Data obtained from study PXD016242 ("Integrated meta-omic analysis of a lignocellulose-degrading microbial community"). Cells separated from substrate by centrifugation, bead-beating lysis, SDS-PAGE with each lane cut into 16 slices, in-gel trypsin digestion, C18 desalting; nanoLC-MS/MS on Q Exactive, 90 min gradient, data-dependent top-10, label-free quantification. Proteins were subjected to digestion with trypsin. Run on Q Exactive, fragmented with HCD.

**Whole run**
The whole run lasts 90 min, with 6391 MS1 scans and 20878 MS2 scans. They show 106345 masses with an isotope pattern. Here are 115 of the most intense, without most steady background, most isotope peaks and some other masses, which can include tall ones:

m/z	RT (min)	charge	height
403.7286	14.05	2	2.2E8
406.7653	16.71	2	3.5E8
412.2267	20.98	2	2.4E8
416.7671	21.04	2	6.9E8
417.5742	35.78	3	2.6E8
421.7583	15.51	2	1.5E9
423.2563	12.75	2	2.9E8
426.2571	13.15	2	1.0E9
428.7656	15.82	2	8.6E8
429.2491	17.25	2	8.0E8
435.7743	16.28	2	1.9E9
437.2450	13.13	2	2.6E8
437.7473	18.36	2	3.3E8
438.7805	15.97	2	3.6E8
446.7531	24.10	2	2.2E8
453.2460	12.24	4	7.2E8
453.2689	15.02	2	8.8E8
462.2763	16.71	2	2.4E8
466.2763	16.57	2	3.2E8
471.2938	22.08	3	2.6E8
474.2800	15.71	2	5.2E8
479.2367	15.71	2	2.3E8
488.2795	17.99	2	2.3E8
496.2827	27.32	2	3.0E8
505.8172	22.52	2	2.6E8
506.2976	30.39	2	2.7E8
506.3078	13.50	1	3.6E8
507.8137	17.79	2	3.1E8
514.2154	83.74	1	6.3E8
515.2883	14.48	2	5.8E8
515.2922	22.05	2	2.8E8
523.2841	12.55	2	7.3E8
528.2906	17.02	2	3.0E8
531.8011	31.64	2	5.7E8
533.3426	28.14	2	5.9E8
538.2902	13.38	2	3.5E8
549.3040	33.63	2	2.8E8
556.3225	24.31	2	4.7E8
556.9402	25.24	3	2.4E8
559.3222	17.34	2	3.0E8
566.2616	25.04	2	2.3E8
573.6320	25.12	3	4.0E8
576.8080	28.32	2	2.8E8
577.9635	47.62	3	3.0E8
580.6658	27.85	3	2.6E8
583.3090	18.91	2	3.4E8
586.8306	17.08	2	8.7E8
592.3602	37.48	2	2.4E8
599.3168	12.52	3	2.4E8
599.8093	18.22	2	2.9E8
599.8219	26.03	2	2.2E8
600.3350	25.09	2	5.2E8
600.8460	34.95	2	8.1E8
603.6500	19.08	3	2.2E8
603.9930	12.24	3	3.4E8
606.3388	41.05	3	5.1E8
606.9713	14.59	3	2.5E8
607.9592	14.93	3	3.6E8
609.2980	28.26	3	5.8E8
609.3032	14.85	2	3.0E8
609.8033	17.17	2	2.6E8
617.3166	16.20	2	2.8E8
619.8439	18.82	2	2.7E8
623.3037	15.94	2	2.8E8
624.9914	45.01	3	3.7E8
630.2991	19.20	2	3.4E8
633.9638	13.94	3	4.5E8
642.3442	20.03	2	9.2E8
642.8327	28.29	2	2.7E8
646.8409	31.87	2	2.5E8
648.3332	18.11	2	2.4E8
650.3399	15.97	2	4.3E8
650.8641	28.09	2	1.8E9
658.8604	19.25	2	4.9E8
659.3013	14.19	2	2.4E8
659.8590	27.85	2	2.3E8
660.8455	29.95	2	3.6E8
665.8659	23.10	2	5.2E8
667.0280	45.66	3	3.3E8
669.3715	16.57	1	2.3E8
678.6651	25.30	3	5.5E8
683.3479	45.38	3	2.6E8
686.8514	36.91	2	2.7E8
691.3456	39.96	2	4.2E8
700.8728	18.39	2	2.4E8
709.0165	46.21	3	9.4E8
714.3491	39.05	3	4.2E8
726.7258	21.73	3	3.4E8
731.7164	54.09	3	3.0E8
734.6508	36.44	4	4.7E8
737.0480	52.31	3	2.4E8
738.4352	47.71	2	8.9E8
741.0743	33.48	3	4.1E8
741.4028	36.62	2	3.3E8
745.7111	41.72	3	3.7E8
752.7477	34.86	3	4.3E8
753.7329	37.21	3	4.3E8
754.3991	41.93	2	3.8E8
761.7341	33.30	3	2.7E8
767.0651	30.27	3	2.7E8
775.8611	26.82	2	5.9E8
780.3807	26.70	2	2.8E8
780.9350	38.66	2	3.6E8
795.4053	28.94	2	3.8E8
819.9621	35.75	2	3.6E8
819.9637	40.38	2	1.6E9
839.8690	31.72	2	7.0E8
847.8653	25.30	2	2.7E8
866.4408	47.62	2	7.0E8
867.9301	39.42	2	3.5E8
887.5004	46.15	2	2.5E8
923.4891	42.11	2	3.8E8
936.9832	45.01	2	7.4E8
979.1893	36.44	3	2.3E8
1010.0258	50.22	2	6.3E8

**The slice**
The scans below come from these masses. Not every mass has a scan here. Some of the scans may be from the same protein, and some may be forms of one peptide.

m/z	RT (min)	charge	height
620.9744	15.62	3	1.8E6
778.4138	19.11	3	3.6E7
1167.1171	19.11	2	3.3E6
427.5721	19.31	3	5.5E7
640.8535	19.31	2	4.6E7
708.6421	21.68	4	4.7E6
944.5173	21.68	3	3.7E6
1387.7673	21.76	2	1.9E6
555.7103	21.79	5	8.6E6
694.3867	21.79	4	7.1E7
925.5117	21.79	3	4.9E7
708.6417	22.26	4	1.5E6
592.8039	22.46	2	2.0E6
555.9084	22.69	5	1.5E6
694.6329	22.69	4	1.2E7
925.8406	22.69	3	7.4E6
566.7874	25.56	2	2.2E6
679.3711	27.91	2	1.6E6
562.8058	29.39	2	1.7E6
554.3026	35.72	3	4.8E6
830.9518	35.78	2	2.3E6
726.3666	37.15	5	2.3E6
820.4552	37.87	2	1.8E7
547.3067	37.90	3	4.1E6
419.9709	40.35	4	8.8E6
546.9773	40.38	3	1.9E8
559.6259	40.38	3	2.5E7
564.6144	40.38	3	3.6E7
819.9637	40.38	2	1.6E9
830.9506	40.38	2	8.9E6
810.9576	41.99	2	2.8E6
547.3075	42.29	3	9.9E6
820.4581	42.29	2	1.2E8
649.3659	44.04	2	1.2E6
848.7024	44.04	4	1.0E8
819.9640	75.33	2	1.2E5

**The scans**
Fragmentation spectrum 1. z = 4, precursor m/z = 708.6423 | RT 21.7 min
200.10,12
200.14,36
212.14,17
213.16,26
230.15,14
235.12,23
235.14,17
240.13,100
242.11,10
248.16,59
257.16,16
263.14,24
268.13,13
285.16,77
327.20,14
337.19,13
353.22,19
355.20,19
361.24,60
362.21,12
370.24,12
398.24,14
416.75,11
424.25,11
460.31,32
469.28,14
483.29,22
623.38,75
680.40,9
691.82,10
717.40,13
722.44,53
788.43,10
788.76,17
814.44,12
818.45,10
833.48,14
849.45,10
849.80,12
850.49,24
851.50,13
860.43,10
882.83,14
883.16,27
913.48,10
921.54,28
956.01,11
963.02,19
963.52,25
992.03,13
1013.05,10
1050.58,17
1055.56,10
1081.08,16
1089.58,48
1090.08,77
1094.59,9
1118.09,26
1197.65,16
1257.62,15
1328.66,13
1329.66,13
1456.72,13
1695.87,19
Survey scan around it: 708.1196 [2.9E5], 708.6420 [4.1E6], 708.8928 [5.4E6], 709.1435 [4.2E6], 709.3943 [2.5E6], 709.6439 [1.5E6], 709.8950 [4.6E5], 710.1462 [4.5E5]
Suggested sequence: GQVLAK(+57.02)PGSIKPHTYFEAQVYVLTK, 0.45 or GQVLAKPGSIK(+57.02)PHTYFEAQVYVLTK, 0.20 or GQVLAKPGSIKPH(+57.02)TYFEAQVYVLTK, 0.05
Fragment ions for the first candidate: internal AQ at 200.10 | internal VL at 213.16 | y2-H2O at 230.15 | internal PH at 235.12 | internal VY-CO at 235.14 | internal PGS at 242.11 | y2 at 248.16 | a3 at 257.16 | internal VY at 263.14 | b3-NH3 at 268.13 | b3 at 285.16 | internal PGSI at 355.20 | y3 at 361.24 | internal VYV at 362.21 | a4 at 370.24 | b4 at 398.24 | y7-H2O++ at 416.75 | y4 at 460.31 | b5 at 469.28 | internal PGSIK at 483.29 | y5 at 623.38 | y6 at 722.44 | y20+++ at 788.43 | y20+++ 13C at 788.76 | y7-NH3 at 833.48 | y22+++ at 849.80 | y23+++ at 882.83 | y23+++ 13C at 883.16 | y8 at 921.54 | b17++ at 956.01 | y9 at 1050.58 | b19++ at 1055.56 | y19-NH3++ at 1081.08 | y19++ at 1089.58 | y19++ 13C at 1090.08 | y10 at 1197.65 | y14 at 1695.87

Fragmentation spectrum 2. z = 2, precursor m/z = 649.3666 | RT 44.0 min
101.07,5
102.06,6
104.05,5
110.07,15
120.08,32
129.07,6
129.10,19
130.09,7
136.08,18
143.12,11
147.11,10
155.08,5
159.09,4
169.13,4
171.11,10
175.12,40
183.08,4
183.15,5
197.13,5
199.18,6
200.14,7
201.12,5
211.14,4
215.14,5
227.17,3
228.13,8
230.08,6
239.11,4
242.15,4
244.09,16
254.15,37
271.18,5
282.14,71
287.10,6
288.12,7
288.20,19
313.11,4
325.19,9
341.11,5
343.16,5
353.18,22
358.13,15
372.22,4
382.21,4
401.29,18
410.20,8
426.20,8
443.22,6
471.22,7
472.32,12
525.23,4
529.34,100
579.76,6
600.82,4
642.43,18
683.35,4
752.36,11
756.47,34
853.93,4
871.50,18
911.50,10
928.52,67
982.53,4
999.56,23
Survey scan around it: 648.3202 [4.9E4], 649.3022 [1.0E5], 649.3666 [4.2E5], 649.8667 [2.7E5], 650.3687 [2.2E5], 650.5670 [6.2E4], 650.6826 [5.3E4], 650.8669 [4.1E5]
Suggested sequence: QAVAGDNIGALLR, 0.99
Fragment ions: a1 at 101.07 | internal AG at 129.07 | internal AV-CO at 143.12 | internal AV at 171.11 | y1 at 175.12 | b2-NH3 at 183.08 | internal LL-CO at 199.18 | internal NI-CO at 200.14 | internal LL at 227.17 | internal NI at 228.13 | internal DN at 230.08 | internal AVA at 242.15 | internal AGD at 244.09 | a3 at 271.18 | b3-NH3 at 282.14 | internal GDN at 287.10 | y2 at 288.20 | internal DNI at 343.16 | b4-NH3 at 353.18 | internal AGDN at 358.13 | y3 at 401.29 | b5-NH3 at 410.20 | y4 at 472.32 | b6-NH3 at 525.23 | y5 at 529.34 | y6 at 642.43 | b8-NH3 at 752.36 | y7 at 756.47 | y8 at 871.50 | y9-NH3 at 911.50 | y9 at 928.52 | y10-NH3 at 982.53 | y10 at 999.56

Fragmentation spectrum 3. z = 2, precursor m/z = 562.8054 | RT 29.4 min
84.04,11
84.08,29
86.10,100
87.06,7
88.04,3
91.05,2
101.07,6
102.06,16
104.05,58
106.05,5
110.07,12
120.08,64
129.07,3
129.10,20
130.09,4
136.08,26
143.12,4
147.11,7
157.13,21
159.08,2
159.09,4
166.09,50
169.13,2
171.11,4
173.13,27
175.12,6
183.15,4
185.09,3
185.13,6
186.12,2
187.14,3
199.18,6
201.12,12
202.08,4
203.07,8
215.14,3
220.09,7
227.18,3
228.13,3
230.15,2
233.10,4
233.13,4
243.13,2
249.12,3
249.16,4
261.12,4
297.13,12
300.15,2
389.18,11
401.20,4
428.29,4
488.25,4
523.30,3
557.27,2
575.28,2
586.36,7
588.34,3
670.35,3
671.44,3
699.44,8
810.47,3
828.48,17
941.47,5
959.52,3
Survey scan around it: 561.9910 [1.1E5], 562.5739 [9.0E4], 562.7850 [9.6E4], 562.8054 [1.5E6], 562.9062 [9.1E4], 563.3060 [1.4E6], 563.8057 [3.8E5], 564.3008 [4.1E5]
Suggested sequence: KTVVTGIEMF, 0.99
Fragment ions: immonium E-H2O at 84.04 | immonium K-NH3 at 84.08 | immonium L/I at 86.10 | immonium E at 102.06 | immonium M at 104.05 | immonium F at 120.08 | internal GI-CO at 143.12 | internal TG at 159.08 | y1 at 166.09 | internal GI at 171.11 | internal TV-CO at 173.13 | internal TV at 201.12 | internal IE-CO at 215.14 | b2 at 230.15 | internal IE at 243.13 | y2 at 297.13 | internal GIE at 300.15 | internal TGIE at 401.20 | b4 at 428.29 | b6 at 586.36 | a7 at 671.44 | b7 at 699.44 | b8-H2O at 810.47 | b8 at 828.48 | b9 at 959.52

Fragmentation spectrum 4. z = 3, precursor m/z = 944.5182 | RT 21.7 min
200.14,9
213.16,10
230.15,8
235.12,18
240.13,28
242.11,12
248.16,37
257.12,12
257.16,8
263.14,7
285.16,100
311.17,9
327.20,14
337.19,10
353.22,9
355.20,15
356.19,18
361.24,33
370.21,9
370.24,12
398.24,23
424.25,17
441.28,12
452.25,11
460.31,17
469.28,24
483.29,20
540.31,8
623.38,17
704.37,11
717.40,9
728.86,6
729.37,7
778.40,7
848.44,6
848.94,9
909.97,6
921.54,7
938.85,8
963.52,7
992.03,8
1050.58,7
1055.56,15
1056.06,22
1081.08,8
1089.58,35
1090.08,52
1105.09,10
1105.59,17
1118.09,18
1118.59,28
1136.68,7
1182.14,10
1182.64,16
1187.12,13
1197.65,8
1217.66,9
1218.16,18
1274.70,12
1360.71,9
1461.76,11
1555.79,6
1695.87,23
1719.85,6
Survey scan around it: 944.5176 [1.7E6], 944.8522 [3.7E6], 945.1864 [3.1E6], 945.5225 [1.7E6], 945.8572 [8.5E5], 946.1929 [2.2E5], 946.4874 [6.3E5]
Suggested sequence: GQVLAK(+57.02)PGSIKPHTYFEAQVYVLTK, 0.55 or GQVLAKPGSIK(+57.02)PHTYFEAQVYVLTK, 0.15
Fragment ions for the first candidate: internal VL at 213.16 | y2-H2O at 230.15 | internal PH at 235.12 | internal PGS at 242.11 | y2 at 248.16 | a3 at 257.16 | internal VY at 263.14 | b3 at 285.16 | internal PGSI at 355.20 | y3 at 361.24 | a4 at 370.24 | b4 at 398.24 | a5 at 441.28 | b5-NH3 at 452.25 | y4 at 460.31 | b5 at 469.28 | internal PGSIK at 483.29 | y5 at 623.38 | y14++ at 848.44 | y14++ 13C at 848.94 | y8 at 921.54 | prec-NH3+++ at 938.85 | y9 at 1050.58 | b19++ at 1055.56 | b19++ 13C at 1056.06 | y19-NH3++ at 1081.08 | y19++ at 1089.58 | y19++ 13C at 1090.08 | b20++ at 1105.09 | b20++ 13C at 1105.59 | b11 at 1136.68 | y20++ at 1182.14 | y20++ 13C at 1182.64 | y10 at 1197.65 | y21++ at 1217.66 | y21++ 13C at 1218.16 | y11 at 1360.71 | y12 at 1461.76 | y14 at 1695.87

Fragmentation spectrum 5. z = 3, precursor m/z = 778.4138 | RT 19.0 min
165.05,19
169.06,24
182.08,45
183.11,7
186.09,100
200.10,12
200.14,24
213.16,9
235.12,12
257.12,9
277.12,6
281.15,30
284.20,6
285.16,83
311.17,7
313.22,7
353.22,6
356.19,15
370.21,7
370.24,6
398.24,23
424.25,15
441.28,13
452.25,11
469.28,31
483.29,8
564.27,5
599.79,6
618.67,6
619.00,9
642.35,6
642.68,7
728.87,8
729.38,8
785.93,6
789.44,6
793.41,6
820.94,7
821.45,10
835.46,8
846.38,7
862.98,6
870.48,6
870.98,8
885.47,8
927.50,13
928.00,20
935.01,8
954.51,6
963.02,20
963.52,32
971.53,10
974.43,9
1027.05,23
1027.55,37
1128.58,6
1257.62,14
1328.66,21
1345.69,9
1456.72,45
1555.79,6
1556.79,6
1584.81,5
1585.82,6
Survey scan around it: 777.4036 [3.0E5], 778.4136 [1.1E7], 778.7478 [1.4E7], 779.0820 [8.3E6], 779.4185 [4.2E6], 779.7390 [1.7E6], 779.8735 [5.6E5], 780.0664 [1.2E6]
Suggested sequence: GQVLAKPGSIKPHTYFEAQVY, 0.99
Fragment ions: b2-NH3 at 169.06 | y1 at 182.08 | b2 at 186.09 | internal AQ at 200.10 | internal AK at 200.14 | internal VL at 213.16 | internal PH at 235.12 | internal FE at 277.12 | y2 at 281.15 | internal VLA at 284.20 | b3 at 285.16 | internal LAK at 313.22 | internal KPGS at 370.21 | a4 at 370.24 | b4 at 398.24 | a5 at 441.28 | b5-NH3 at 452.25 | b5 at 469.28 | internal PGSIK at 483.29 | b15++ at 789.44 | b9-NH3 at 821.45 | b16++ at 862.98 | b17++ at 927.50 | b17++ 13C at 928.00 | b18-NH3++ at 954.51 | b18++ at 963.02 | b18++ 13C at 963.52 | b19++ at 1027.05 | b19++ 13C at 1027.55

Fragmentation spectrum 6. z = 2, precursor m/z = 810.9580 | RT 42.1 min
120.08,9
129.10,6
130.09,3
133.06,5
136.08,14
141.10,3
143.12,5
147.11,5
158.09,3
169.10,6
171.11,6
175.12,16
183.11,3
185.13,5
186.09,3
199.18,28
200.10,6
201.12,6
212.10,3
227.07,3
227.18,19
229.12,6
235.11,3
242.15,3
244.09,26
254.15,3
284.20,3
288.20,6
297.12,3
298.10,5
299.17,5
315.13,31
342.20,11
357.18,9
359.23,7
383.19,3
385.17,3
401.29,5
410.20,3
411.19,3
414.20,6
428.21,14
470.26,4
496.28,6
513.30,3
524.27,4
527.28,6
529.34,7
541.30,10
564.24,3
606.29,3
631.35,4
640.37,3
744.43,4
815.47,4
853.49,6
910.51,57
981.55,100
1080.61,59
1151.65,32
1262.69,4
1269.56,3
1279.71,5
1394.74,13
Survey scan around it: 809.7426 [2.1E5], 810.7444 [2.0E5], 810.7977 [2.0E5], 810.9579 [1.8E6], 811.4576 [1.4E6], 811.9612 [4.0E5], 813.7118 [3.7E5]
Relative to scan 2, this peptide measures about 323.18 Da heavier. Shared peaks include that scan's y1, y2, y3 and y5.
Suggested sequence: LLDQAVAGD(-18.01)NIGALLR, 0.85
Fragment ions: internal AV-CO at 143.12 | y1-NH3 at 158.09 | internal AV at 171.11 | y1 at 175.12 | internal AL at 185.13 | a2 at 199.18 | internal QA at 200.10 | internal LD-CO at 201.12 | b2 at 227.18 | internal LD at 229.12 | internal AVA at 242.15 | internal DQ at 244.09 | y2 at 288.20 | internal QAV at 299.17 | internal DQA at 315.13 | b3 at 342.20 | internal LDQ at 357.18 | y3 at 401.29 | internal DQAV at 414.20 | internal LDQA at 428.21 | b4 at 470.26 | a5 at 513.30 | b5-NH3 at 524.27 | y5 at 529.34 | b5 at 541.30 | y13-H2O++ at 631.35 | b6 at 640.37 | y8 at 853.49 | y9 at 910.51 | y10 at 981.55 | y11 at 1080.61 | y12 at 1151.65 | y13-NH3 at 1262.69 | y13 at 1279.71 | y14 at 1394.74

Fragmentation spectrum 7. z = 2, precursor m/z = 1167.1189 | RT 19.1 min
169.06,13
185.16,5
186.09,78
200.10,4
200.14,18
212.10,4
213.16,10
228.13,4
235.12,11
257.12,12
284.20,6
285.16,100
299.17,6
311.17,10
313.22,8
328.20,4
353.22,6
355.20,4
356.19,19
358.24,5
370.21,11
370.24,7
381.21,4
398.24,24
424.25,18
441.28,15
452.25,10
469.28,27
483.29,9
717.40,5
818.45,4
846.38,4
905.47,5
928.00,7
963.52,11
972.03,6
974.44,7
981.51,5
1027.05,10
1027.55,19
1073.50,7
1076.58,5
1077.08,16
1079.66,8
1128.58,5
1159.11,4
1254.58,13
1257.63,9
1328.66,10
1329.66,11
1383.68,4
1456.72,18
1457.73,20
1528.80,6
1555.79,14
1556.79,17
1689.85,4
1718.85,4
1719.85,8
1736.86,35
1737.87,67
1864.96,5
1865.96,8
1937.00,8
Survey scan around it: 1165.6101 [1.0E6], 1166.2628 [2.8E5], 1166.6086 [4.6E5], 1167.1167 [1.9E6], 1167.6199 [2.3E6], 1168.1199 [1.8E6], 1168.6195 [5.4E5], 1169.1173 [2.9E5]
The same neutral mass as scan 5, at another charge and at about the same time. Shared peaks include scan 5's b2, b3, b4, b5 and b19++.
Suggested sequence: GQVLAKPGSIKPHTYFEAQVY, 0.90
Fragment ions: b2-NH3 at 169.06 | internal VL-CO at 185.16 | b2 at 186.09 | internal AQ at 200.10 | internal AK at 200.14 | internal VL at 213.16 | internal QV at 228.13 | internal PH at 235.12 | internal VLA at 284.20 | b3 at 285.16 | internal AQV at 299.17 | internal LAK at 313.22 | internal PGSI at 355.20 | internal KPGS at 370.21 | a4 at 370.24 | b4-NH3 at 381.21 | b4 at 398.24 | a5 at 441.28 | b5-NH3 at 452.25 | b5 at 469.28 | internal PGSIK at 483.29 | b19++ at 1027.05 | b19++ 13C at 1027.55 | b20++ at 1076.58 | b11 at 1079.66 | y10 at 1254.58 | y15-H2O at 1718.85 | y15-H2O 13C at 1719.85 | y15 at 1736.86 | y15 13C at 1737.87 | y16 at 1864.96 | y16 13C at 1865.96

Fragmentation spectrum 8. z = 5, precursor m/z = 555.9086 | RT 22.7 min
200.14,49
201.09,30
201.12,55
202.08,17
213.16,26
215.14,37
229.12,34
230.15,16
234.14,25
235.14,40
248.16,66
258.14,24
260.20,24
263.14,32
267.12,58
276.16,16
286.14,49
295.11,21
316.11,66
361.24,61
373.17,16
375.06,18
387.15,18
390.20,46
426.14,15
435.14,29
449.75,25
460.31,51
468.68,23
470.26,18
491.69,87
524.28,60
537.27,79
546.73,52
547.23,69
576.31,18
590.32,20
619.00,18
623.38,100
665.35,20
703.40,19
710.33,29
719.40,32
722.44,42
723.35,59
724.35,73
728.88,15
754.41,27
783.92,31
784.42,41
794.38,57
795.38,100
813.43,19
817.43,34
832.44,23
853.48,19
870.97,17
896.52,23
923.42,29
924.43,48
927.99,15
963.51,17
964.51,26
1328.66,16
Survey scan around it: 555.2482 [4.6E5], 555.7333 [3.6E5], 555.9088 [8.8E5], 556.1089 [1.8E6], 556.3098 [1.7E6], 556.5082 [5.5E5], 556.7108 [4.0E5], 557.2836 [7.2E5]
Suggested sequence: GQ(+0.98)VLAKPGSIKPHTYFEAQVYVLTK, 0.85
Fragment ions: y2-H2O at 230.15 | y2 at 248.16 | a3 at 258.14 | b3 at 286.14 | y3 at 361.24 | y4 at 460.31 | b5 at 470.26 | b17+++ at 619.00 | y5 at 623.38 | y6 at 722.44 | b17++ at 927.99 | b18++ at 963.51

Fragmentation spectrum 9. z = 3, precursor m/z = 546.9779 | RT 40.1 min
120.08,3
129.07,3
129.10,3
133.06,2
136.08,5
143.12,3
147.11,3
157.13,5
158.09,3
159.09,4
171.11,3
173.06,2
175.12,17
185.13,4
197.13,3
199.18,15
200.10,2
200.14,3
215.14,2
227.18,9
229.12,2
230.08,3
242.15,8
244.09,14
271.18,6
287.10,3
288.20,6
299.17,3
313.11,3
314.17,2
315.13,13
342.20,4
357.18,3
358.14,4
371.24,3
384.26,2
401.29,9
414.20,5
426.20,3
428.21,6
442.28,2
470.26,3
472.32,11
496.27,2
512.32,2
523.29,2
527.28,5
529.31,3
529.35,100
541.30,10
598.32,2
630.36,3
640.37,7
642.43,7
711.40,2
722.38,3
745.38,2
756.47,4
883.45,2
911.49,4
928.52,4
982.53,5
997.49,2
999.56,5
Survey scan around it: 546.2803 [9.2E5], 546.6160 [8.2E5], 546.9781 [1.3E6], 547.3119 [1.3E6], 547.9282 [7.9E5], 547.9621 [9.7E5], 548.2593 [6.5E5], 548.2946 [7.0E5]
Against scan 6, this peptide measures about 18.01 Da heavier. The peaks in common include that scan's b3, b4, b5, b6, y1, y2, y3 and y5. Shifted by that mass: scan 6's y9 to 928.52, y10 to 999.56.
Suggested sequence: LLDQAVAGDNIGALLR, 0.99
Fragment ions: internal AG at 129.07 | internal AV-CO at 143.12 | internal AL-CO at 157.13 | y1-NH3 at 158.09 | internal AV at 171.11 | internal GD at 173.06 | y1 at 175.12 | internal AL at 185.13 | a2 at 199.18 | internal QA at 200.10 | b2 at 227.18 | internal LD at 229.12 | internal DN at 230.08 | internal AVA at 242.15 | internal DQ at 244.09 | y2-NH3 at 271.18 | internal GDN at 287.10 | y2 at 288.20 | internal QAV at 299.17 | internal DQA at 315.13 | b3 at 342.20 | internal LDQ at 357.18 | internal AGDN at 358.14 | y3-NH3 at 384.26 | y3 at 401.29 | internal DQAV at 414.20 | internal LDQA at 428.21 | b4 at 470.26 | y4 at 472.32 | y5-NH3 at 512.32 | b5-H2O at 523.29 | y5 at 529.35 | b5 at 541.30 | b6 at 640.37 | y6 at 642.43 | b7 at 711.40 | y7 at 756.47 | b9 at 883.45 | y9-NH3 at 911.49 | y9 at 928.52 | y10-NH3 at 982.53 | b10 at 997.49 | y10 at 999.56

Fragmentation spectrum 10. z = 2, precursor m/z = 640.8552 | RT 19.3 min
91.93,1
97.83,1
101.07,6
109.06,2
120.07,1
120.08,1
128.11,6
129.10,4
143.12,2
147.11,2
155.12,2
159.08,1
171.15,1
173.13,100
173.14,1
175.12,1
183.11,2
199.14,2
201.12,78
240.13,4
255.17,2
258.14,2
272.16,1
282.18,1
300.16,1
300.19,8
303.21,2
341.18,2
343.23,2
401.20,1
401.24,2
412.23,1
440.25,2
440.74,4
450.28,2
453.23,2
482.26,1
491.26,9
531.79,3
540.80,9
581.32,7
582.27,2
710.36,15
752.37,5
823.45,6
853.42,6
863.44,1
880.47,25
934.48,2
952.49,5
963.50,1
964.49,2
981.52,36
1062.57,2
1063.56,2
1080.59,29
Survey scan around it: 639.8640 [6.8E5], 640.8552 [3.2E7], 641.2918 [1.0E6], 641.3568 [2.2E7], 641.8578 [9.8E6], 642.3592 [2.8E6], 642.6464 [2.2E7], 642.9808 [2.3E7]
Suggested sequence: TVVTGIEMFRK, 0.99
Fragment ions: immonium F at 120.08 | y1-H2O at 129.10 | y1 at 147.11 | internal TG at 159.08 | internal VV-CO at 171.15 | a2 at 173.13 | b2-H2O at 183.11 | internal VV at 199.14 | b2 at 201.12 | internal VTG-H2O at 240.13 | internal VTG at 258.14 | internal TGI at 272.16 | b3-H2O at 282.18 | internal GIE at 300.16 | b3 at 300.19 | y2 at 303.21 | internal TGIE at 401.20 | b4 at 401.24 | y6++ at 412.23 | b5-H2O at 440.25 | y7++ at 440.74 | y3 at 450.28 | y8-H2O++ at 482.26 | y8++ at 491.26 | y9-H2O++ at 531.79 | y9++ at 540.80 | y4 at 581.32 | y5 at 710.36 | y6 at 823.45 | y7-NH3 at 863.44 | y7 at 880.47 | y8-H2O at 963.50 | y8-NH3 at 964.49 | y8 at 981.52 | y9-H2O at 1062.57 | y9-NH3 at 1063.56 | y9 at 1080.59

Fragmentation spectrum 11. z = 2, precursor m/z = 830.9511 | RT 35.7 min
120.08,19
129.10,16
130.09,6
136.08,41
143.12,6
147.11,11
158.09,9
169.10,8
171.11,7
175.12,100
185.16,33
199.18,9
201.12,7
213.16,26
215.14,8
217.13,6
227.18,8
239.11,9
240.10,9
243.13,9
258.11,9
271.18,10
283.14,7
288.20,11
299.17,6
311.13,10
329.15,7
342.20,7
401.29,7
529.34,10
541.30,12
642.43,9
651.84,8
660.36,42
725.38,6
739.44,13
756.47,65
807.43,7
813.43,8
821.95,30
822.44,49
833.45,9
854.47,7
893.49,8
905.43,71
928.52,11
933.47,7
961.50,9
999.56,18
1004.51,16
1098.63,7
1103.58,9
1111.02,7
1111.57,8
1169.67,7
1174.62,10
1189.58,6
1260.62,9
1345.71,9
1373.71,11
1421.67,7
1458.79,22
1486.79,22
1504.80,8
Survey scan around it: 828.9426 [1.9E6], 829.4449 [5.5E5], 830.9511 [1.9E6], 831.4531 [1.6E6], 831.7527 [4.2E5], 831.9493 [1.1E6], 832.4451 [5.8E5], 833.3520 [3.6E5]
Suggested sequence: unassigned

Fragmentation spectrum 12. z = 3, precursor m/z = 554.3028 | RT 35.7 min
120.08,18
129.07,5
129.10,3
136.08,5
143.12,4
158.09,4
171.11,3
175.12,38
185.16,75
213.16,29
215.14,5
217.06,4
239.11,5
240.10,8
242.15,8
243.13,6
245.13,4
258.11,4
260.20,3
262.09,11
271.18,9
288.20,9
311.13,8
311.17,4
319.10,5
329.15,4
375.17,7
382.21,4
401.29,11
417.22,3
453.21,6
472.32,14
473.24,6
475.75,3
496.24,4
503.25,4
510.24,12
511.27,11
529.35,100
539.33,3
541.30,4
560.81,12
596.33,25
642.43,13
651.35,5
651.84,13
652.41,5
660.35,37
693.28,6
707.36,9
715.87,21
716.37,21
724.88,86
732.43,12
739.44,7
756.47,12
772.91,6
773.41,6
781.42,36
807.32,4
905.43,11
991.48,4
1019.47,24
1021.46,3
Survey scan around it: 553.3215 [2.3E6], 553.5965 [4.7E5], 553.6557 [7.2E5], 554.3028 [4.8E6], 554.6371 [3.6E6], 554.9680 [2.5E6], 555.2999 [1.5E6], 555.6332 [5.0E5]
Against scan 9, the neutral mass is about 21.97 Da heavier. Shared peaks include that scan's b5, y1, y2, y3, y4, y5, y6 and y7. Moved by the same mass: that scan's b9 to 905.43, b10 to 1019.47.
Suggested sequence: LLDQAVAGDNIGALLR, carrying a sodium ion in place of a proton (+21.982 Da) at an undetermined site, 0.90
Fragment ions: internal AG at 129.07 | internal AV-CO at 143.12 | y1-NH3 at 158.09 | internal AV at 171.11 | y1 at 175.12 | internal AVA at 242.15 | y2-NH3 at 271.18 | y2 at 288.20 | y3 at 401.29 | y4 at 472.32 | y9++ at 475.75 | y10++ at 511.27 | y5 at 529.35 | b5 at 541.30 | y11++ at 560.81 | y12++ at 596.33 | y6 at 642.43 | y13-H2O++ at 651.35 | y13-NH3++ at 651.84 | y13++ at 660.35 | y7-NH3 at 739.44 | y7 at 756.47 | b9 at 905.43 | a10 at 991.48 | b10 at 1019.47

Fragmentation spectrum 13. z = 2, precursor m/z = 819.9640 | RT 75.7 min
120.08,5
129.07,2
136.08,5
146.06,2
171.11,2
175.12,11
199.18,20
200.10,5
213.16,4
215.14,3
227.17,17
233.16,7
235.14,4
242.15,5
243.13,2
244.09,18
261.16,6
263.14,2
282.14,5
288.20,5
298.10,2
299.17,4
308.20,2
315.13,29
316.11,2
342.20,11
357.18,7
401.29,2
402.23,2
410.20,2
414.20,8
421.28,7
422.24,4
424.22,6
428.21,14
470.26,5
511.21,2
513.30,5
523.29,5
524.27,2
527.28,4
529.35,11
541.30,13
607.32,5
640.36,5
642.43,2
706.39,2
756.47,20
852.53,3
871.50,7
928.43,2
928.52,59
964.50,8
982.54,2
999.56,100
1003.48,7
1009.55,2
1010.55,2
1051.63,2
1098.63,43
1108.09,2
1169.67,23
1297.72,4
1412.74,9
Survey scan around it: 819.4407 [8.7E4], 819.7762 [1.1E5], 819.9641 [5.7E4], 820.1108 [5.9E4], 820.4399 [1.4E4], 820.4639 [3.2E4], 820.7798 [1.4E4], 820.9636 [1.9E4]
Same neutral mass as scan 9, in a different charge state, but 36 min later. Shared peaks include scan 9's y1, y2, y3, y5, y6, y7, y9 and y10.
Suggested sequence: LLDQAVAGDNIGALLR, 0.99
Fragment ions: internal AG at 129.07 | internal AV at 171.11 | y1 at 175.12 | a2 at 199.18 | internal QA at 200.10 | b2 at 227.17 | internal AVA at 242.15 | internal DQ at 244.09 | y2 at 288.20 | internal QAV at 299.17 | internal DQA at 315.13 | b3 at 342.20 | internal LDQ at 357.18 | y3 at 401.29 | internal DQAV at 414.20 | internal LDQA at 428.21 | b4 at 470.26 | a5 at 513.30 | b5-H2O at 523.29 | b5-NH3 at 524.27 | y5 at 529.35 | b5 at 541.30 | b6 at 640.36 | y6 at 642.43 | y7 at 756.47 | y8 at 871.50 | y9 at 928.52 | y10-NH3 at 982.54 | y10 at 999.56 | y11 at 1098.63 | y12 at 1169.67 | y13 at 1297.72 | y14 at 1412.74

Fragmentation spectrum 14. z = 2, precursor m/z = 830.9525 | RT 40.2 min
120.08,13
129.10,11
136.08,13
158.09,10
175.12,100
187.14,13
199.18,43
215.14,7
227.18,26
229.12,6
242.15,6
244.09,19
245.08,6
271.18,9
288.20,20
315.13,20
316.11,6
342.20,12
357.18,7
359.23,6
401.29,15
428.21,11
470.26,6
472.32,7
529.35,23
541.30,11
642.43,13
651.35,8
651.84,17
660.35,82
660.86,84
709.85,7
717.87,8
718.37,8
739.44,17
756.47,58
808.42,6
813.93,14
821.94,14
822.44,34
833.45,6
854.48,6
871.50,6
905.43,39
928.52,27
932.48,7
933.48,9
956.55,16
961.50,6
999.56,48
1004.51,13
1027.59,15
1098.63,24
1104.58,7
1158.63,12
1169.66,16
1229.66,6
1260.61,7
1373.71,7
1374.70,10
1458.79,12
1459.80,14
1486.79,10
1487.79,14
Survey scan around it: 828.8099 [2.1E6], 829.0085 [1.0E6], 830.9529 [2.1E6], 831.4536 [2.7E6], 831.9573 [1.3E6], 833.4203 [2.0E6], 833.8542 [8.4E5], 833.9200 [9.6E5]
Suggested sequence: none found

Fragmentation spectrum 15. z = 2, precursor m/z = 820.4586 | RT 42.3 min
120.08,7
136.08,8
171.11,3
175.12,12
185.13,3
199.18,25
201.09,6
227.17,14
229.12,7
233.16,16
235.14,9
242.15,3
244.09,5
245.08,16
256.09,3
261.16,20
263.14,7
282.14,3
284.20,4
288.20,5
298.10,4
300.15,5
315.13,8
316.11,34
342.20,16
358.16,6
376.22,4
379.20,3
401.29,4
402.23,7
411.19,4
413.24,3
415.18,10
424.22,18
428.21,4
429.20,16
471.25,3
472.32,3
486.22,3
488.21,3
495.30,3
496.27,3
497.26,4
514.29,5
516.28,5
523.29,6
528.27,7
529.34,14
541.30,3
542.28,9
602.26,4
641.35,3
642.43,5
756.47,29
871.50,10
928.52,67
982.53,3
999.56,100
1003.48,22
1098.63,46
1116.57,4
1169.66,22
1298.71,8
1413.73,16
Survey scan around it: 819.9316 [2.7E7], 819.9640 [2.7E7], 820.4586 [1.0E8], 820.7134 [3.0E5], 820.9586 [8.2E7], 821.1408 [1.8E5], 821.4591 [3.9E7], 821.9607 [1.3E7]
Compared with scan 13, this peptide measures about 0.99 Da heavier. The peaks in common include that scan's y5, y6, y7, y8, y9, y10, y11 and y12. Shifted by that mass: scan 13's b4 to 471.25, b5 to 542.28, b6 to 641.35, y13 to 1298.71, y14 to 1413.73.
Suggested sequence: LLDQ(+0.98)AVAGDNIGALLR, 0.99
Fragment ions: internal AV at 171.11 | y1 at 175.12 | internal AL at 185.13 | a2 at 199.18 | internal Q(+0.98)A at 201.09 | b2 at 227.17 | internal LD at 229.12 | internal AVA at 242.15 | internal AGD at 244.09 | internal DQ(+0.98) at 245.08 | y2 at 288.20 | internal Q(+0.98)AV at 300.15 | internal DQ(+0.98)A at 316.11 | b3 at 342.20 | internal LDQ(+0.98) at 358.16 | y3 at 401.29 | internal DQ(+0.98)AV at 415.18 | internal LDQ(+0.98)A at 429.20 | b4 at 471.25 | y4 at 472.32 | a5 at 514.29 | y5 at 529.34 | b5 at 542.28 | b6 at 641.35 | y6 at 642.43 | y7 at 756.47 | y8 at 871.50 | y9 at 928.52 | y10-NH3 at 982.53 | y10 at 999.56 | y11 at 1098.63 | y12 at 1169.66 | y13 at 1298.71 | y14 at 1413.73

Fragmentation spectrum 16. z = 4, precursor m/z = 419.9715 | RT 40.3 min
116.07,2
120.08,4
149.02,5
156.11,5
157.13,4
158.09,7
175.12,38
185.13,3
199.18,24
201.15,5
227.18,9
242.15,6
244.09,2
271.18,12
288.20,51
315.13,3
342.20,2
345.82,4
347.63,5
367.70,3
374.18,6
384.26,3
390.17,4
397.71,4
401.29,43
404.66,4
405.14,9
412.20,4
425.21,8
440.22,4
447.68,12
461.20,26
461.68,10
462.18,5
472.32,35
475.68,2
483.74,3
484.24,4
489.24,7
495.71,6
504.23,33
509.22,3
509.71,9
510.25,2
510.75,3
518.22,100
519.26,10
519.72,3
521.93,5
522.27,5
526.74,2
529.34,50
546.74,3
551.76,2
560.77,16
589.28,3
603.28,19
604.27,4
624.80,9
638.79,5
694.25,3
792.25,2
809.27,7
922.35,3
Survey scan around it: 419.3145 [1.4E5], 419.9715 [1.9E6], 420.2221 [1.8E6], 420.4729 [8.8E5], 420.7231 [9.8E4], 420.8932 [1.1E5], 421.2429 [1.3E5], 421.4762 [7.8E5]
Against scan 13, this peptide measures about 37.94 Da heavier. Recurring here: that scan's b2, b3, y1, y2, y3 and y5.
Suggested sequence: LLDQAVAGDNIGALLR with a calcium ion in place of two protons (+37.947 Da); the site is not settled, 0.90
Fragment ions: internal AL-CO at 157.13 | y1-NH3 at 158.09 | y1 at 175.12 | internal AL at 185.13 | a2 at 199.18 | y3++ at 201.15 | b2 at 227.18 | internal AVA at 242.15 | internal DQ at 244.09 | y2-NH3 at 271.18 | y2 at 288.20 | internal DQA at 315.13 | b3 at 342.20 | y3-NH3 at 384.26 | y3 at 401.29 | y4 at 472.32 | y9++ at 483.74 | y10-H2O++ at 510.25 | y10++ at 519.26 | y5 at 529.34

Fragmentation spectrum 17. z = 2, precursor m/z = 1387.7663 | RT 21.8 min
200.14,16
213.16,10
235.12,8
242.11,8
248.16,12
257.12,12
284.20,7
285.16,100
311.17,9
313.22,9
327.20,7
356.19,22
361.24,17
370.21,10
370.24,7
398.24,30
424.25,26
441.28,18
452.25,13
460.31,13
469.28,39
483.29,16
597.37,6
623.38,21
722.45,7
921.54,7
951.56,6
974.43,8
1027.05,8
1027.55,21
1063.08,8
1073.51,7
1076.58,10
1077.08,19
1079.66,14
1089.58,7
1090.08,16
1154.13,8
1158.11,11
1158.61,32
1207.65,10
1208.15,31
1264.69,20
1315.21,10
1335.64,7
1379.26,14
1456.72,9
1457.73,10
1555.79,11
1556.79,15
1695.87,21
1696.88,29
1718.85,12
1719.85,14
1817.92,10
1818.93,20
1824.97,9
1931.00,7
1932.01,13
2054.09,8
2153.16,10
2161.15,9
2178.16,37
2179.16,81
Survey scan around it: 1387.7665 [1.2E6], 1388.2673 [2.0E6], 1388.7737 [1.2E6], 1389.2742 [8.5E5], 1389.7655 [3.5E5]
Relative to scan 8, this peptide measures about 0.99 Da lighter. Shared peaks include scan 8's y2, y3, y4, y5 and y6. Shifted by that mass: that scan's b3 to 285.16, b5 to 469.28.
Suggested sequence: GQVLAKPGSIKPHTYFEAQVYVLTK, 0.99
Fragment ions: internal PGS at 242.11 | y2 at 248.16 | internal VLA at 284.20 | b3 at 285.16 | internal LAK at 313.22 | y3 at 361.24 | internal KPGS at 370.21 | a4 at 370.24 | b4 at 398.24 | a5 at 441.28 | b5-NH3 at 452.25 | y4 at 460.31 | b5 at 469.28 | internal PGSIK at 483.29 | b6 at 597.37 | y5 at 623.38 | y6 at 722.45 | y8 at 921.54 | b10 at 951.56 | b19++ at 1027.05 | b20++ at 1076.58 | b20++ 13C at 1077.08 | b11 at 1079.66 | y19++ at 1089.58 | y19++ 13C at 1090.08 | b21++ at 1158.11 | b22++ at 1207.65 | prec-NH3++ at 1379.26 | y14 at 1695.87 | y14 13C at 1696.88 | y19 at 2178.16 | y19 13C at 2179.16

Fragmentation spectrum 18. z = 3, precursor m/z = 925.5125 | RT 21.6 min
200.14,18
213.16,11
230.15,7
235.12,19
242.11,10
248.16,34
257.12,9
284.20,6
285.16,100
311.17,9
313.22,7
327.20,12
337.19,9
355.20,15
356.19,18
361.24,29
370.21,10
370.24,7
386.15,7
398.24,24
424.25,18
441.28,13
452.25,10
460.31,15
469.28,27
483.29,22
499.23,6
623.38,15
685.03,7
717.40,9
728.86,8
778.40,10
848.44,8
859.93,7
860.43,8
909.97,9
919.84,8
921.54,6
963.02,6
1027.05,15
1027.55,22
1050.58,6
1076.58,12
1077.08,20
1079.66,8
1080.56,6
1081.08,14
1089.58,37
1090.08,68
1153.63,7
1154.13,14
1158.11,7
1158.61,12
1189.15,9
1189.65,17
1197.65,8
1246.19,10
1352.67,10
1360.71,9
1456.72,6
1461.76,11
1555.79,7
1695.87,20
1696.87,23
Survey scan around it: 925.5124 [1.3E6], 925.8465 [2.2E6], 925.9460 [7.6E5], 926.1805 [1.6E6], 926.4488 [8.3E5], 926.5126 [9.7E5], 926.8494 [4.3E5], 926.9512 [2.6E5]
The same neutral mass as scan 17, in a different charge state and at about the same time. Recurring here: that scan's b21++, y2, y3, y4, y5, y8, y14 and y19++.
Suggested sequence: GQVLAKPGSIKPHTYFEAQVYVLTK, 0.99
Fragment ions: internal AK at 200.14 | internal VL at 213.16 | y2-H2O at 230.15 | internal PH at 235.12 | internal PGS at 242.11 | y2 at 248.16 | internal VLA at 284.20 | b3 at 285.16 | internal LAK at 313.22 | internal PGSI at 355.20 | y3 at 361.24 | internal KPGS at 370.21 | a4 at 370.24 | b4 at 398.24 | a5 at 441.28 | b5-NH3 at 452.25 | y4 at 460.31 | b5 at 469.28 | internal PGSIK at 483.29 | internal PHTY at 499.23 | y5 at 623.38 | y14++ at 848.44 | prec-NH3+++ at 919.84 | y8 at 921.54 | b18++ at 963.02 | b19++ at 1027.05 | b19++ 13C at 1027.55 | y9 at 1050.58 | b20++ at 1076.58 | b20++ 13C at 1077.08 | b11 at 1079.66 | y19-NH3++ at 1081.08 | y19++ at 1089.58 | y19++ 13C at 1090.08 | y20++ at 1153.63 | y20++ 13C at 1154.13 | b21++ at 1158.11 | b21++ 13C at 1158.61 | y21++ at 1189.15 | y21++ 13C at 1189.65 | y10 at 1197.65 | y11 at 1360.71 | y12 at 1461.76 | y14 at 1695.87 | y14 13C at 1696.87

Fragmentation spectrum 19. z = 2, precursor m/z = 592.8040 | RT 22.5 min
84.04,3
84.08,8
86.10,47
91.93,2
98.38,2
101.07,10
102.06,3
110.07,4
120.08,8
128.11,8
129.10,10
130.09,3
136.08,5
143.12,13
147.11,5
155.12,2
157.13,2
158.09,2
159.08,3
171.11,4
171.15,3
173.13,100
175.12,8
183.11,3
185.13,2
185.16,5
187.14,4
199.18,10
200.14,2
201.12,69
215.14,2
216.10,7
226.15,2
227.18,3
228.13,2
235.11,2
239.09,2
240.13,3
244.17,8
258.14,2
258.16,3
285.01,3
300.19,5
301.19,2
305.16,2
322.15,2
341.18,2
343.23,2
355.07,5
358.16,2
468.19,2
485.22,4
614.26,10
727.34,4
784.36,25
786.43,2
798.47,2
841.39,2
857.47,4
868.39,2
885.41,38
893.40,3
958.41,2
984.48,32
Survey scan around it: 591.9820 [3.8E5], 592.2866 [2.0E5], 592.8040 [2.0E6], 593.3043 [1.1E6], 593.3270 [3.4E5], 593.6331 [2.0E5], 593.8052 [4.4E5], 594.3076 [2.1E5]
Against scan 10, the neutral mass is about 96.10 Da lighter. Recurring here: scan 10's b2 and b3. Shifted by that mass: scan 10's y4 to 485.22 (y3 here), y5 to 614.26 (y4 here), y6 to 727.34 (y5 here), y7 to 784.36 (y6 here), y8 to 885.41 (y7 here).
Suggested sequence: TVVTGIEM(+31.99)FR, 0.90
Fragment ions: immonium E-H2O at 84.04 | immonium L/I at 86.10 | immonium E at 102.06 | immonium F at 120.08 | internal GI-CO at 143.12 | y1-NH3 at 158.09 | internal TG at 159.08 | internal GI at 171.11 | a2 at 173.13 | y1 at 175.12 | b2-H2O at 183.11 | b2 at 201.12 | internal VTG-H2O at 240.13 | internal VTG at 258.14 | b3 at 300.19 | y2-NH3 at 305.16 | y3-NH3 at 468.19 | y3 at 485.22 | y4 at 614.26 | y5 at 727.34 | y6 at 784.36 | y7-NH3 at 868.39 | y7 at 885.41 | y8 at 984.48

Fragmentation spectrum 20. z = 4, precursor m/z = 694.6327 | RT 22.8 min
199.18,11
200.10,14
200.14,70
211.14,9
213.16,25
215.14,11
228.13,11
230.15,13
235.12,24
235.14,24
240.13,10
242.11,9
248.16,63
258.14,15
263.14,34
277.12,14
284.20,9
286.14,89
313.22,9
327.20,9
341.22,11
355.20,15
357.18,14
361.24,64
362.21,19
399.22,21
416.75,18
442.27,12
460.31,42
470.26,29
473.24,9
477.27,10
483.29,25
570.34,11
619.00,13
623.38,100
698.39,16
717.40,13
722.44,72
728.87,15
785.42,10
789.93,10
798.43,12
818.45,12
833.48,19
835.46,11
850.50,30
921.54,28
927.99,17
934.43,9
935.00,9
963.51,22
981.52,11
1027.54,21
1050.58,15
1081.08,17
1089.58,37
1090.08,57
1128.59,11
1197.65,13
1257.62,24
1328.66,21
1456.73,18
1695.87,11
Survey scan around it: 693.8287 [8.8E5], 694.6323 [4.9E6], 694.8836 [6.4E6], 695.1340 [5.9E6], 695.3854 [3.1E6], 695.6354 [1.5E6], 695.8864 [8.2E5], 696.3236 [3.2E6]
Same neutral mass as scan 8, at another charge and at about the same time. The peaks in common include scan 8's b17++, b17+++, b18++, y2, y3, y4, y5 and y6.
Suggested sequence: GQ(+0.98)VLAKPGSIKPHTYFEAQVYVLTK, 0.98
Fragment ions: internal AQ at 200.10 | internal AK at 200.14 | internal VL at 213.16 | internal LT at 215.14 | internal QV at 228.13 | y2-H2O at 230.15 | internal PH at 235.12 | internal VY-CO at 235.14 | internal PGS at 242.11 | y2 at 248.16 | a3 at 258.14 | internal VY at 263.14 | internal FE at 277.12 | internal VLA at 284.20 | b3 at 286.14 | internal LAK at 313.22 | internal PGSI at 355.20 | y3 at 361.24 | internal VYV at 362.21 | b4 at 399.22 | y7-H2O++ at 416.75 | a5 at 442.27 | y4 at 460.31 | b5 at 470.26 | internal YVLT at 477.27 | internal PGSIK at 483.29 | b17+++ at 619.00 | y5 at 623.38 | y6 at 722.44 | b15++ at 789.93 | y7-NH3 at 833.48 | y7 at 850.50 | y8 at 921.54 | b17++ at 927.99 | b18++ at 963.51 | b19++ at 1027.54 | y9 at 1050.58 | y19-NH3++ at 1081.08 | y19++ at 1089.58 | y19++ 13C at 1090.08 | y10 at 1197.65 | y14 at 1695.87

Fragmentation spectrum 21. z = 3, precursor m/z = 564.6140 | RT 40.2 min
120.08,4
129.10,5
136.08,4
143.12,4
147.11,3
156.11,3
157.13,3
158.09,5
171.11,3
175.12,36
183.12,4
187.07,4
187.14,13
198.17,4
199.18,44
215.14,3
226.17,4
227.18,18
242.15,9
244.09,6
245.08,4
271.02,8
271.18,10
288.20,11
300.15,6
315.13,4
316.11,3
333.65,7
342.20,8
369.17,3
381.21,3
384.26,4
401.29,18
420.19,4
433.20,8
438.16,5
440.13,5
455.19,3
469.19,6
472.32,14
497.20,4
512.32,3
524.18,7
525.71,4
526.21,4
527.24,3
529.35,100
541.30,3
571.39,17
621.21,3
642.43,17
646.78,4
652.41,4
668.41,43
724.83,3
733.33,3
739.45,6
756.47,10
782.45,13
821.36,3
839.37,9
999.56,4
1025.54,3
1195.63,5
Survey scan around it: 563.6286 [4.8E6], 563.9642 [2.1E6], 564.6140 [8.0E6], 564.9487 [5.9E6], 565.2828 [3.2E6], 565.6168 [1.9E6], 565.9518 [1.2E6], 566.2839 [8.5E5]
Suggested sequence: no peptide assigned

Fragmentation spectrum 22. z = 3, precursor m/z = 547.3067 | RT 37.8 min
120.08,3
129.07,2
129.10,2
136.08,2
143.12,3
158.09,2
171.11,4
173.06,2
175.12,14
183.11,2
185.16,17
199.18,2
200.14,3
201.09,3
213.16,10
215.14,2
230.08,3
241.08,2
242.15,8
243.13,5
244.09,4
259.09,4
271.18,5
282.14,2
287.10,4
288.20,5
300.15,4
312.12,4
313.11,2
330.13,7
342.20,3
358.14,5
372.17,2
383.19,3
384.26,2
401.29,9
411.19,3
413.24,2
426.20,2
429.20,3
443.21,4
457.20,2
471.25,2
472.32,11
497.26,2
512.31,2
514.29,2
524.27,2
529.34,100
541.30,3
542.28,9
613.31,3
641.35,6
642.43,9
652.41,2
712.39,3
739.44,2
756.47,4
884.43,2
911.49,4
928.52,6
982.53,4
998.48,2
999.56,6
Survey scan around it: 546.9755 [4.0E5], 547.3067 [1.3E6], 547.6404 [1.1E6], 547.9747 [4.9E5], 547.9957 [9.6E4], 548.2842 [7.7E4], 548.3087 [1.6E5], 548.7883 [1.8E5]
Same neutral mass as scan 15, at another charge, but 4 min earlier. Recurring here: that scan's y2, y3, y4, y5, y6, y7, y9 and y10.
Suggested sequence: LLDQ(+0.98)AVAGDNIGALLR, 0.98
Fragment ions: internal AG at 129.07 | internal AV-CO at 143.12 | y1-NH3 at 158.09 | internal AV at 171.11 | internal GD at 173.06 | y1 at 175.12 | a2 at 199.18 | internal Q(+0.98)A at 201.09 | internal DN at 230.08 | internal AVA at 242.15 | internal AGD at 244.09 | y2-NH3 at 271.18 | internal GDN at 287.10 | y2 at 288.20 | internal Q(+0.98)AV at 300.15 | b3 at 342.20 | internal AGDN at 358.14 | y3-NH3 at 384.26 | y3 at 401.29 | internal LDQ(+0.98)A at 429.20 | b4 at 471.25 | y4 at 472.32 | y5-NH3 at 512.31 | a5 at 514.29 | b5-H2O at 524.27 | y5 at 529.34 | prec-H2O+++ at 541.30 | b5 at 542.28 | b6 at 641.35 | y6 at 642.43 | b7 at 712.39 | y7-NH3 at 739.44 | y7 at 756.47 | b9 at 884.43 | y9-NH3 at 911.49 | y9 at 928.52 | y10-NH3 at 982.53 | b10 at 998.48 | y10 at 999.56

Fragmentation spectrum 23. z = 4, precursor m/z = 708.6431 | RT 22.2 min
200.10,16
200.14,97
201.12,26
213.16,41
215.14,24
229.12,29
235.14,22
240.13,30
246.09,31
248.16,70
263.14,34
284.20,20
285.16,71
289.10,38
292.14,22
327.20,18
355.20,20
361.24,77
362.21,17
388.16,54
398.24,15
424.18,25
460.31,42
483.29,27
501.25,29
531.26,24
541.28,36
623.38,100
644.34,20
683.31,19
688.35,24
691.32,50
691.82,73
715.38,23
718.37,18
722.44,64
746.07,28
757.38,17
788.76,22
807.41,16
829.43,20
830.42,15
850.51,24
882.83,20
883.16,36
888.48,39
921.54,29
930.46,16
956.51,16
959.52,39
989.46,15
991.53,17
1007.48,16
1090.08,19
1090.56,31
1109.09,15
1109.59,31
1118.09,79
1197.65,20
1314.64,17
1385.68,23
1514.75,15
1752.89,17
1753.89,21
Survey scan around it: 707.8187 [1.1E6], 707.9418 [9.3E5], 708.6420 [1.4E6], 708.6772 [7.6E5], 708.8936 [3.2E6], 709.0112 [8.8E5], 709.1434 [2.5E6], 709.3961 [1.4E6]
Relative to scan 17, the neutral mass is about 57.03 Da heavier. Shared peaks include scan 17's b3, b4, y2, y3, y4, y5, y6 and y8. Shifted by that mass, divided by the ion's charge: scan 17's y14 to 1752.89, y19++ to 1118.09.
Suggested sequence: GQVLAKPGSIKPH(+57.02)TYFEAQVYVLTK, 0.50 or GQVLAKPGSIK(+57.02)PHTYFEAQVYVLTK, 0.15
Fragment ions for the first candidate: y2 at 248.16 | internal VLA at 284.20 | b3 at 285.16 | internal PGSI at 355.20 | y3 at 361.24 | internal VYV at 362.21 | b4 at 398.24 | y4 at 460.31 | internal PGSIK at 483.29 | y5 at 623.38 | y6 at 722.44 | y7 at 850.51 | y23+++ at 882.83 | y23+++ 13C at 883.16 | y8 at 921.54 | b18++ at 991.53 | y19-H2O++ at 1109.09 | y19-NH3++ at 1109.59 | y19++ at 1118.09 | y10 at 1197.65 | y14 at 1752.89 | y14 13C at 1753.89

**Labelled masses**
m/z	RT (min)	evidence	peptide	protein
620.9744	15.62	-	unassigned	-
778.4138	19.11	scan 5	GQVLAKPGSIKPHTYFEAQVY	tuf
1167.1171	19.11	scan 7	GQVLAKPGSIKPHTYFEAQVY	tuf
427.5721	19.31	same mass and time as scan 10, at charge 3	TVVTGIEMFRK	tuf
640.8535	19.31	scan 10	TVVTGIEMFRK	tuf
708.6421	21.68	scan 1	GQVLAK(+57.02)PGSIKPHTYFEAQVYVLTK (only a guess)	tuf, if the peptide is right
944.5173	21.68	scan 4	GQVLAK(+57.02)PGSIKPHTYFEAQVYVLTK (uncertain)	tuf, if the peptide is right
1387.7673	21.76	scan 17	GQVLAKPGSIKPHTYFEAQVYVLTK	tuf
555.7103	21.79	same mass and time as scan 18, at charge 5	GQVLAKPGSIKPHTYFEAQVYVLTK	tuf
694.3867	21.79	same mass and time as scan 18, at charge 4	GQVLAKPGSIKPHTYFEAQVYVLTK	tuf
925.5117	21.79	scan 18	GQVLAKPGSIKPHTYFEAQVYVLTK	tuf
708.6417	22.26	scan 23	GQVLAKPGSIKPH(+57.02)TYFEAQVYVLTK (uncertain)	tuf, if the peptide is right
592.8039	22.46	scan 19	TVVTGIEM(+31.99)FR	tuf
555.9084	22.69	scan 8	GQ(+0.98)VLAKPGSIKPHTYFEAQVYVLTK	tuf
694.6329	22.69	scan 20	GQ(+0.98)VLAKPGSIKPHTYFEAQVYVLTK	tuf
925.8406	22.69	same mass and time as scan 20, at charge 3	GQ(+0.98)VLAKPGSIKPHTYFEAQVYVLTK	tuf
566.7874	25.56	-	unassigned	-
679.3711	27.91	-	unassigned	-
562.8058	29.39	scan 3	KTVVTGIEMF	tuf
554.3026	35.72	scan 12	LLDQAVAGDNIGALLR with a sodium ion in place of a proton (+21.982 Da); the site is not settled	tuf
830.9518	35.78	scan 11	unassigned	-
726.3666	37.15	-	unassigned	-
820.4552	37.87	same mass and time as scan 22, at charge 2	LLDQ(+0.98)AVAGDNIGALLR	tuf
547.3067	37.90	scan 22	LLDQ(+0.98)AVAGDNIGALLR	tuf
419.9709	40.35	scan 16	LLDQAVAGDNIGALLR plus a calcium ion in place of two protons (+37.947 Da), site not determined	tuf
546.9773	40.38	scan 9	LLDQAVAGDNIGALLR	tuf
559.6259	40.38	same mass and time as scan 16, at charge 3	LLDQAVAGDNIGALLR + a calcium ion in place of two protons (+37.947 Da) (site open)	tuf
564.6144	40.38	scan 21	unassigned	-
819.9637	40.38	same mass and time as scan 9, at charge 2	LLDQAVAGDNIGALLR	tuf
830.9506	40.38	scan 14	unassigned	-
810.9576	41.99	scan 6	LLDQAVAGD(-18.01)NIGALLR	tuf
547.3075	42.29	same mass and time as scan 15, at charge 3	LLDQ(+0.98)AVAGDNIGALLR	tuf
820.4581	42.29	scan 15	LLDQ(+0.98)AVAGDNIGALLR	tuf
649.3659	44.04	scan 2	QAVAGDNIGALLR	tuf
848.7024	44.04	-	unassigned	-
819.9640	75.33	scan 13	LLDQAVAGDNIGALLR	tuf

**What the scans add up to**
- Scans 2, 3, 5, 6, 7, 8, 9, 10, 12, 13, 15, 16, 17, 18, 19, 20 and 22: 7 peptides of Elongation factor Tu (tuf, A3DJ00, Acetivibrio thermocellus). These scans cover residues 259-286 and 296-320 of its 400 residues. Scans 1, 4 and 23 may belong here too.